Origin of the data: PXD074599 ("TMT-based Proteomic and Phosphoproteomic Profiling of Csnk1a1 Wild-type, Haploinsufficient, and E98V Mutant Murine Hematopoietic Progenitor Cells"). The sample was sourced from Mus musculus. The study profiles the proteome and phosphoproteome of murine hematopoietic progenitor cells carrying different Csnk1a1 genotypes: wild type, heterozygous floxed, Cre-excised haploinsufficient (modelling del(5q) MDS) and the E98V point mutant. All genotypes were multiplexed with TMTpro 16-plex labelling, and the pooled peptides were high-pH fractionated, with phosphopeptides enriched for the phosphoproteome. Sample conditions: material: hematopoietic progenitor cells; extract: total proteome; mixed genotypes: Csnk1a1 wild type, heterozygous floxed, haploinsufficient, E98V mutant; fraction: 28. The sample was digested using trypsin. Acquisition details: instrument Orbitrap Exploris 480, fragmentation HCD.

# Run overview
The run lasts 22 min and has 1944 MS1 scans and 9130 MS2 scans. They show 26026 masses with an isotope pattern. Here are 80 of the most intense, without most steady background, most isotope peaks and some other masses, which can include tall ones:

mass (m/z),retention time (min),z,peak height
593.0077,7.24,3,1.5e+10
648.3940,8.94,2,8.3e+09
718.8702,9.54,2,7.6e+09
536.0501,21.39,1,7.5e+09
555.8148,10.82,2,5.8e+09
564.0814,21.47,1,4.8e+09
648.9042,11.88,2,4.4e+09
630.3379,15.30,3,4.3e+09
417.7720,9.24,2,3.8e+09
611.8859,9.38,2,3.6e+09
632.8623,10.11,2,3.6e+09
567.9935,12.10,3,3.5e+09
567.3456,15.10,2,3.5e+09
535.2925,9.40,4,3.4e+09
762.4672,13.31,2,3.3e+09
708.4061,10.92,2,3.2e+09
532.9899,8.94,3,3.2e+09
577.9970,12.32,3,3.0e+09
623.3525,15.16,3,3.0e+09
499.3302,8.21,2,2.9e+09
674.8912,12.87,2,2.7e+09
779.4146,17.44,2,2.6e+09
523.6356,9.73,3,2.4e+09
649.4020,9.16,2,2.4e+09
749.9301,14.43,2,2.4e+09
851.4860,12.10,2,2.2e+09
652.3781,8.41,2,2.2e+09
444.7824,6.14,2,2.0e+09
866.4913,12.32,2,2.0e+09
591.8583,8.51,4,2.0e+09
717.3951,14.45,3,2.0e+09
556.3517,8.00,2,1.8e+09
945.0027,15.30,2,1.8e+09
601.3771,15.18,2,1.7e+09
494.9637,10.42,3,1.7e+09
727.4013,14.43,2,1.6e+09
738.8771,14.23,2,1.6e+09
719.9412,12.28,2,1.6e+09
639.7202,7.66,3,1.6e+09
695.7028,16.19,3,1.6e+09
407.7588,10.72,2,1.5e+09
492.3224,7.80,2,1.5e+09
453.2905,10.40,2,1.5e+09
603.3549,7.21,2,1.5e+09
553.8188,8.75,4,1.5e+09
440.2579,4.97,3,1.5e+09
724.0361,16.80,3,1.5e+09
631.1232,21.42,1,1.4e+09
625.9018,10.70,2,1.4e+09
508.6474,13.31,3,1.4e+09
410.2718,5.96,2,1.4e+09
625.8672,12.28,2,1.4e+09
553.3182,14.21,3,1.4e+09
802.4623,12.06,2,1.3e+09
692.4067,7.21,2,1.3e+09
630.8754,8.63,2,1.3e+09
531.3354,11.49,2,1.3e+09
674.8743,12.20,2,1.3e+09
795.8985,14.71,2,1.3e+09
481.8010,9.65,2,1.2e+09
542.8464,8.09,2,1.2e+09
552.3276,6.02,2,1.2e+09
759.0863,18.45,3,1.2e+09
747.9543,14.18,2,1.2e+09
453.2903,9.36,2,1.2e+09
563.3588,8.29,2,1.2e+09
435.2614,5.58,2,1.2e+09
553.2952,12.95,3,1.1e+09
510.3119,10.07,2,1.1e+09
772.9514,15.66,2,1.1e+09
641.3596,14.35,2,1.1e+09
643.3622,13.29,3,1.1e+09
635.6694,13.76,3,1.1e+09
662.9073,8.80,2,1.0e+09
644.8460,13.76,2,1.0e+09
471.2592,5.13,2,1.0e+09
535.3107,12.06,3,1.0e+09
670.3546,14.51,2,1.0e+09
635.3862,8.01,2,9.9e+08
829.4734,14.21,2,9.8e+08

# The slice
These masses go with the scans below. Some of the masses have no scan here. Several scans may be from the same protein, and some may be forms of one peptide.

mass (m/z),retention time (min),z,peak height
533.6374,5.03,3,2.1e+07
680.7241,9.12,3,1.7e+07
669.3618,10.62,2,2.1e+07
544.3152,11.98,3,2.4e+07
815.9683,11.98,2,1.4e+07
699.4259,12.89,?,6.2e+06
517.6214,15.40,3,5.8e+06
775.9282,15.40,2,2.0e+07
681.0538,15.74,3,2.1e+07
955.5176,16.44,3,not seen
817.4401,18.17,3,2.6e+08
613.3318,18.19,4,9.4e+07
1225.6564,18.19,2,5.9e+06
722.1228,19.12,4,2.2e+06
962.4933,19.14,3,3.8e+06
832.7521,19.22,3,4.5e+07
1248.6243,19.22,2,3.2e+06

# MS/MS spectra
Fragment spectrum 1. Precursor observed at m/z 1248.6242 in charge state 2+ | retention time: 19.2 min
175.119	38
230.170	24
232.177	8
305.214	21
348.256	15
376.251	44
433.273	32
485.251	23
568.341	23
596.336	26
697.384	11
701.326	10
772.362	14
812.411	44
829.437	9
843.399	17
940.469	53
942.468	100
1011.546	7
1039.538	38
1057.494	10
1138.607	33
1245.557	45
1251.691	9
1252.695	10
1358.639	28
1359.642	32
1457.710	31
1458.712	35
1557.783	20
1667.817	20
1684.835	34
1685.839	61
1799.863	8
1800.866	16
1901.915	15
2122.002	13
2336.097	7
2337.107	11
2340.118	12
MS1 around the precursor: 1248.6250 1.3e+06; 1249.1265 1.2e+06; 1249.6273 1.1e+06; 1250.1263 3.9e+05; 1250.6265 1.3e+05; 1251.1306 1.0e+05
Proposed peptides:
#1 (tmtpro)-AGYTDQVVIGMDVAASEFYR [0.99]
Protein: Alpha-enolase (Eno1, P17182)
Fragment ions:
  175.119 y1
  305.214 cleaved tag
  348.256 a1
  376.251 b1
  433.273 b2
  485.251 y3
  568.341 a3
  596.336 b3
  697.384 b4
  701.326 y5
  772.362 y6
  812.411 b5
  843.399 y7
  940.469 b6
  942.468 y8
  1011.546 a7
  1039.538 b7
  1057.494 y9
  1138.607 b8
  1245.557 y11
  1251.691 b9
  1252.695 b9 isotope
  1358.639 y12
  1359.642 y12 isotope
  1457.710 y13
  1458.712 y13 isotope
  1667.817 y15-17
  1684.835 y15
  1685.839 y15 isotope
  1799.863 y16
  1800.866 y16 isotope

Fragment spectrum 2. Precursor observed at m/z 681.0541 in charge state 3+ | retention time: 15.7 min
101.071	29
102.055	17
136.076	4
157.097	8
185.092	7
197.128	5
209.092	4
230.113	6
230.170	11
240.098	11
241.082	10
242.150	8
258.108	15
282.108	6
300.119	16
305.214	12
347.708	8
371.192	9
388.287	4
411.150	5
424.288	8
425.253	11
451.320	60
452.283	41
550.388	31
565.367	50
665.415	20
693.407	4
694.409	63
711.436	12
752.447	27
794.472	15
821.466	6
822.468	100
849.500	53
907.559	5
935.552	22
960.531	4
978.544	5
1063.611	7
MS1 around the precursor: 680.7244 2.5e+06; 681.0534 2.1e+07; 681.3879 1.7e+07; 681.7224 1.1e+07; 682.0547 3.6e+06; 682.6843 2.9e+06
Proposed peptides:
#1 (tmtpro)-FLEQIQEPSDVK(tmtpro) [0.99]
Protein: Zinc finger protein 728 (Znf728, Q6P5C7)
Fragment ions:
  101.071 Q immonium
  102.055 E immonium
  157.097 internal-PS-28
  185.092 internal-PS
  230.113 internal-EQ-28
  240.098 internal-EQ-18
  242.150 internal-QI
  258.108 internal-EQ
  282.108 internal-PSD-18
  300.119 internal-PSD
  305.214 cleaved tag
  371.192 internal-LEQ
  424.288 a1
  425.253 y5^2+
  451.320 y1
  452.283 b1
  550.388 y2
  565.367 b2
  665.415 y3
  694.409 b3
  752.447 y4
  794.472 a4
  822.468 b4
  849.500 y5
  907.559 a5
  935.552 b5
  960.531 y6-18
  978.544 y6
  1063.611 b6

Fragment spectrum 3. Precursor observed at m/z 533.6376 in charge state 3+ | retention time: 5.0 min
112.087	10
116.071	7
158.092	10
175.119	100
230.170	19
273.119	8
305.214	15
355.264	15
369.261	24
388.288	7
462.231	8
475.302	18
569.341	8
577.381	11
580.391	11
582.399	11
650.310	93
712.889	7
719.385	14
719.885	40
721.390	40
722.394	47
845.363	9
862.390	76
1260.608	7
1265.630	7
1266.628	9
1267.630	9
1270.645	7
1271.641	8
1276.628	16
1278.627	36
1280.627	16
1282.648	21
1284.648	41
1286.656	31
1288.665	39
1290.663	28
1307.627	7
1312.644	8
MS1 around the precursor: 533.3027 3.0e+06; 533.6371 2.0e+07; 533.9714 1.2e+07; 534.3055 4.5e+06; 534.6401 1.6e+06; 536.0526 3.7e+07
Proposed peptides:
#1 (tmtpro)-K(tmtpro)PDSTATDR [0.98]
Protein: Serum response factor-binding protein 1 (Srfbp1, Q9CZ91)
Fragment ions:
  112.087 R-17 immonium
  158.092 y1-17
  175.119 y1
  273.119 y2-17
  305.214 cleaved tag
  369.261 b1^2+
  462.231 y4
  475.302 b3^2+
  569.341 b5^2+
  650.310 y6
  845.363 y8-17
  862.390 y8

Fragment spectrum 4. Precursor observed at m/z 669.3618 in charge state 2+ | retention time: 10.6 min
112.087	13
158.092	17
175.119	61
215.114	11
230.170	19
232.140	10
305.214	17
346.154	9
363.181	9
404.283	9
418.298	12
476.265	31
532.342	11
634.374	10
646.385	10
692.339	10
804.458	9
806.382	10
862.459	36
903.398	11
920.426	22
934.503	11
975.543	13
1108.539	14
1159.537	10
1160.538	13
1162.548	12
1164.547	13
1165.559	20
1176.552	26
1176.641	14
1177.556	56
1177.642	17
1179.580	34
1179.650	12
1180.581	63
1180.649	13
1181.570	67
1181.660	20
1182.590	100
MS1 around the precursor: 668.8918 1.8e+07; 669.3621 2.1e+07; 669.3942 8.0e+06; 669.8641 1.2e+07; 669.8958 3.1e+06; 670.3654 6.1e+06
Proposed peptides:
#1 (tmtpro)-LNNSELMGR [0.99]
Protein: RNA-binding protein 34 (Rbm34, Q8C5L7)
Fragment ions:
  112.087 R-17 immonium
  158.092 y1-17
  175.119 y1
  215.114 y2-17
  232.140 y2
  305.214 cleaved tag
  346.154 y3-17
  363.181 y3
  418.298 b1
  476.265 y4
  532.342 b2
  646.385 b3
  692.339 y6
  806.382 y7
  862.459 b5
  903.398 y8-17
  920.426 y8
  975.543 b6

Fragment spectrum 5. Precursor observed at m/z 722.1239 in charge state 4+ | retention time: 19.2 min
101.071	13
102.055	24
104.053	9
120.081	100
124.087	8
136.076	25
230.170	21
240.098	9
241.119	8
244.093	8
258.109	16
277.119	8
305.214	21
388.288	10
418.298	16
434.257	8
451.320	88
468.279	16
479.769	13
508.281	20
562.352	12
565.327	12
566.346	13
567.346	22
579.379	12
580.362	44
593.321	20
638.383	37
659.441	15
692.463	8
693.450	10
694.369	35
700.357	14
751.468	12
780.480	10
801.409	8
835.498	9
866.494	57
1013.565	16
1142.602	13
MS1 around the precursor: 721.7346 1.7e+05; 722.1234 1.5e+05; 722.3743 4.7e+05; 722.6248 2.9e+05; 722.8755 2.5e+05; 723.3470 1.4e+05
Proposed peptides:
#1 (tmtpro)-YVALDFEQEMATAASSSSLEK(tmtpro) [0.99]
Protein: Actin, cytoplasmic 2 (Actg1, P63260) (or a close relative)
Fragment ions:
  101.071 Q immonium
  102.055 E immonium
  104.053 M immonium
  120.081 F immonium
  136.076 Y immonium
  240.098 internal-EQ-18
  258.109 internal-EQ
  277.119 internal-FE
  305.214 cleaved tag
  434.257 y5^2+
  451.320 y1
  468.279 b1
  562.352 y2-18
  567.346 b2
  580.362 y2
  638.383 b3
  693.450 y3
  751.468 b4
  780.480 y4
  866.494 b5
  1013.565 b6
  1142.602 b7

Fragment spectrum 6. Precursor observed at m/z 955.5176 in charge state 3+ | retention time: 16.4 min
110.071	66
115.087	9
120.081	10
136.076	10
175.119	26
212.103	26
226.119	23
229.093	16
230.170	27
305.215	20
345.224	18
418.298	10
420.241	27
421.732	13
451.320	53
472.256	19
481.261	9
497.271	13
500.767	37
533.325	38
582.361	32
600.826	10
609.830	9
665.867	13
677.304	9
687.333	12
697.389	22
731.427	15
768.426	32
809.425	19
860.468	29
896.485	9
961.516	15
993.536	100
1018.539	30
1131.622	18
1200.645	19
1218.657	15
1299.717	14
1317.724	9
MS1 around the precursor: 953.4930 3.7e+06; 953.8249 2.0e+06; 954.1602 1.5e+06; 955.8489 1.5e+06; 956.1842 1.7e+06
Proposed peptides:
#1 (tmtpro)-DLPTETGLSVINNNVPQADMK(tmtpro) [0.99]
Protein: A-kinase anchor protein 13 (Akap13, E9Q394)
Fragment ions:
  226.119 internal-PQ
  229.093 internal-NN
  305.215 cleaved tag
  420.241 b1
  451.320 y1
  497.271 y6^2+
  533.325 b2
  582.361 y2
  697.389 y3
  731.427 b4
  768.426 y4
  860.468 b5
  896.485 y5
  961.516 b6
  993.536 y6
  1018.539 b7
  1131.622 b8
  1200.645 b9-18
  1218.657 b9
  1299.717 b10-18
  1317.724 b10

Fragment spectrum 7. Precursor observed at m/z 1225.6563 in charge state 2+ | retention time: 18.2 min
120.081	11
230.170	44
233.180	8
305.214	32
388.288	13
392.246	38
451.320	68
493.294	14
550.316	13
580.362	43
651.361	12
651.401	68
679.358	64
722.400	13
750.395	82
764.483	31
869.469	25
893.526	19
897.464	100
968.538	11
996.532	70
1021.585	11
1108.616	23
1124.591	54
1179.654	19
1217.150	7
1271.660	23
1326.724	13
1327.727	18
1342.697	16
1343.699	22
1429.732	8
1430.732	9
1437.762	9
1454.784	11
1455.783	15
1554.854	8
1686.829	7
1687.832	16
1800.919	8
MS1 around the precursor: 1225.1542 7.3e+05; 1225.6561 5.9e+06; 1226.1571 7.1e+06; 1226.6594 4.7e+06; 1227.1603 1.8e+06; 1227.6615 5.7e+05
Proposed peptides:
#1 (tmtpro)-STGEAFVQFASQEIAEK(tmtpro) [0.99]
Protein: Heterogeneous nuclear ribonucleoprotein H (Hnrnph1, O35737) (or a close relative)
Fragment ions:
  120.081 F immonium
  305.214 cleaved tag
  392.246 b1
  451.320 y1
  493.294 b2
  550.316 b3
  580.362 y2
  651.361 a4
  651.401 y3
  679.358 b4
  722.400 a5
  750.395 b5
  764.483 y4
  869.469 a6
  893.526 y5
  897.464 b6
  968.538 a7
  996.532 b7
  1021.585 y6
  1108.616 y7
  1124.591 b8
  1179.654 y8
  1217.150 precursor-17^2+
  1271.660 b9
  1326.724 y9
  1327.727 y9 isotope
  1342.697 b10
  1343.699 b10 isotope
  1429.732 b11
  1430.732 b11 isotope
  1437.762 y10-17
  1454.784 y10
  1455.783 y10 isotope
  1686.829 b13

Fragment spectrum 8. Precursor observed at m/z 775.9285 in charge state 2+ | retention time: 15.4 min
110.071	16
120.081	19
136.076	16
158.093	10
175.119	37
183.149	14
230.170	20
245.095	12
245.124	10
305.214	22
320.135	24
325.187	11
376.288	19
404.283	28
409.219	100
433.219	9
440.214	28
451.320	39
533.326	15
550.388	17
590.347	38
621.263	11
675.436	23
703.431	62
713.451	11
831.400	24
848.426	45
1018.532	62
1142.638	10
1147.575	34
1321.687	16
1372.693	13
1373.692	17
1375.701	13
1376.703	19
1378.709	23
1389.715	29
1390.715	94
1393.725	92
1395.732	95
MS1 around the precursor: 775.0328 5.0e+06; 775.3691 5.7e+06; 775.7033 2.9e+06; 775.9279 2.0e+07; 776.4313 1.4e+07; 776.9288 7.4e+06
Proposed peptides:
#1 (tmtpro)-VEGLPINDFSR [0.99]
Protein: Malate dehydrogenase, cytoplasmic (Mdh1, P14152)
Fragment ions:
  120.081 F immonium
  158.093 y1-17
  175.119 y1
  245.124 y2-17
  305.214 cleaved tag
  325.187 internal-PIN
  376.288 a1
  404.283 b1
  409.219 y3
  440.214 internal-PIND
  533.326 b2
  590.347 b3
  621.263 y5-17
  675.436 a4
  703.431 b4
  831.400 y7-17
  848.426 y7
  1018.532 y9
  1142.638 b8
  1147.575 y10

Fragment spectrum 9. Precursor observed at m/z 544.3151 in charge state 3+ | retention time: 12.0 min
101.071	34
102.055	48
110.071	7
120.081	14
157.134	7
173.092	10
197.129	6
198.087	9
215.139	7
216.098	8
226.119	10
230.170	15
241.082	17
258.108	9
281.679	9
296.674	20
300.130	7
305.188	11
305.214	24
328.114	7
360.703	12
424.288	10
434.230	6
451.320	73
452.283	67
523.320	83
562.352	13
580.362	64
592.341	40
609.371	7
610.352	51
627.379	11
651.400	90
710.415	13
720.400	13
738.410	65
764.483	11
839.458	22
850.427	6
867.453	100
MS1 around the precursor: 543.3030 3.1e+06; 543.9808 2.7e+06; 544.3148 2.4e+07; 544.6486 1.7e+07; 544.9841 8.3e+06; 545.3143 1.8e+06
Against scan 7, the neutral mass is about 819.37 Da lighter. Shared peaks include scan 7's y1, y2, y3 and y4. Shifted by that mass: that scan's b9 to 452.283 (b1 here), b10 to 523.320 (b2 here), b11 to 610.352 (b3 here), b13 to 867.453 (b5 here).
Proposed peptides:
#1 (tmtpro)-FASQEIAEK(tmtpro) [0.95]
Protein: Heterogeneous nuclear ribonucleoprotein H (Hnrnph1, O35737) (or a close relative)
Fragment ions:
  101.071 Q immonium
  102.055 E immonium
  120.081 F immonium
  198.087 internal-SQ-18
  216.098 internal-SQ
  258.108 internal-QE
  281.679 y2-18^2+
  305.214 cleaved tag
  424.288 a1
  451.320 y1
  452.283 b1
  523.320 b2
  562.352 y2-18
  580.362 y2
  592.341 b3-18
  610.352 b3
  651.400 y3
  710.415 a4
  720.400 b4-18
  738.410 b4
  764.483 y4
  839.458 a5
  850.427 b5-17
  867.453 b5

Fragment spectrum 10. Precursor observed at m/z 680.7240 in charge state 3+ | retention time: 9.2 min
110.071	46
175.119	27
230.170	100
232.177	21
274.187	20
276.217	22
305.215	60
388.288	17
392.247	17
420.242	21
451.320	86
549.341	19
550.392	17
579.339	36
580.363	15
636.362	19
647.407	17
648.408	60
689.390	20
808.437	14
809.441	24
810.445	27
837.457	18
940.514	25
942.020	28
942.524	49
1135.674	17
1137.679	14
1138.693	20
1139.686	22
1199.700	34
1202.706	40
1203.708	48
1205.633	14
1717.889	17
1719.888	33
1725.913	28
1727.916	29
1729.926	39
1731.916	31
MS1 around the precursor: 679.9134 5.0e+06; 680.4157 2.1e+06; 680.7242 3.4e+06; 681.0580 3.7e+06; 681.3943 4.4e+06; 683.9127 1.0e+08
Proposed peptides:
#1 (tmtpro)-SASRPSSLIEQEK(tmtpro) [0.90]
Protein: A-kinase anchor protein 13 (Akap13, E9Q394)
Fragment ions:
  305.215 cleaved tag
  392.247 b1
  451.320 y1
  580.363 y2
  689.390 b4-17
  837.457 y4
  1203.708 b9

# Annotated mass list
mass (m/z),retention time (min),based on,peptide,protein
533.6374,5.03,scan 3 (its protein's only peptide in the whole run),(tmtpro)-K(tmtpro)PDSTATDR,Srfbp1 (rests on one peptide)
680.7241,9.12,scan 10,(tmtpro)-SASRPSSLIEQEK(tmtpro),Akap13
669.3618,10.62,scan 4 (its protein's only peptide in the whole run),(tmtpro)-LNNSELMGR,Rbm34 (rests on one peptide)
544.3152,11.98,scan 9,(tmtpro)-FASQEIAEK(tmtpro),Hnrnph1 (or a close relative)
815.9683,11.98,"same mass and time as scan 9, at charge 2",(tmtpro)-FASQEIAEK(tmtpro),Hnrnph1 (or a close relative)
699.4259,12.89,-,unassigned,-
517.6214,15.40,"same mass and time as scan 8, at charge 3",(tmtpro)-VEGLPINDFSR,Mdh1
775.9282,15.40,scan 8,(tmtpro)-VEGLPINDFSR,Mdh1
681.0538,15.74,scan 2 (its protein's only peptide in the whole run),(tmtpro)-FLEQIQEPSDVK(tmtpro),Znf728 (rests on one peptide)
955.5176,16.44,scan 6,(tmtpro)-DLPTETGLSVINNNVPQADMK(tmtpro),Akap13
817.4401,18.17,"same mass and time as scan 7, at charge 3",(tmtpro)-STGEAFVQFASQEIAEK(tmtpro),Hnrnph1 (or a close relative)
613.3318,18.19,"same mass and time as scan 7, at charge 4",(tmtpro)-STGEAFVQFASQEIAEK(tmtpro),Hnrnph1 (or a close relative)
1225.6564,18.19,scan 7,(tmtpro)-STGEAFVQFASQEIAEK(tmtpro),Hnrnph1 (or a close relative)
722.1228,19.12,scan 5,(tmtpro)-YVALDFEQEMATAASSSSLEK(tmtpro),Actg1 (or a close relative)
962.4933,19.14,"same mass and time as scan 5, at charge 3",(tmtpro)-YVALDFEQEMATAASSSSLEK(tmtpro),Actg1 (or a close relative)
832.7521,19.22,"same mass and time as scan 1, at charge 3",(tmtpro)-AGYTDQVVIGMDVAASEFYR,Eno1
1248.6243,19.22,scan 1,(tmtpro)-AGYTDQVVIGMDVAASEFYR,Eno1

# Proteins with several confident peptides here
- Scans 6 and 10: 2 peptides of A-kinase anchor protein 13 (Akap13, E9Q394). These scans cover residues 1168-1188 and 2525-2537 of its 2776 residues.
- Scans 7 and 9: 2 peptides of Heterogeneous nuclear ribonucleoprotein H (Hnrnph1, O35737). These scans cover residues 151-167 of its 449 residues. Each could also come from a close relative.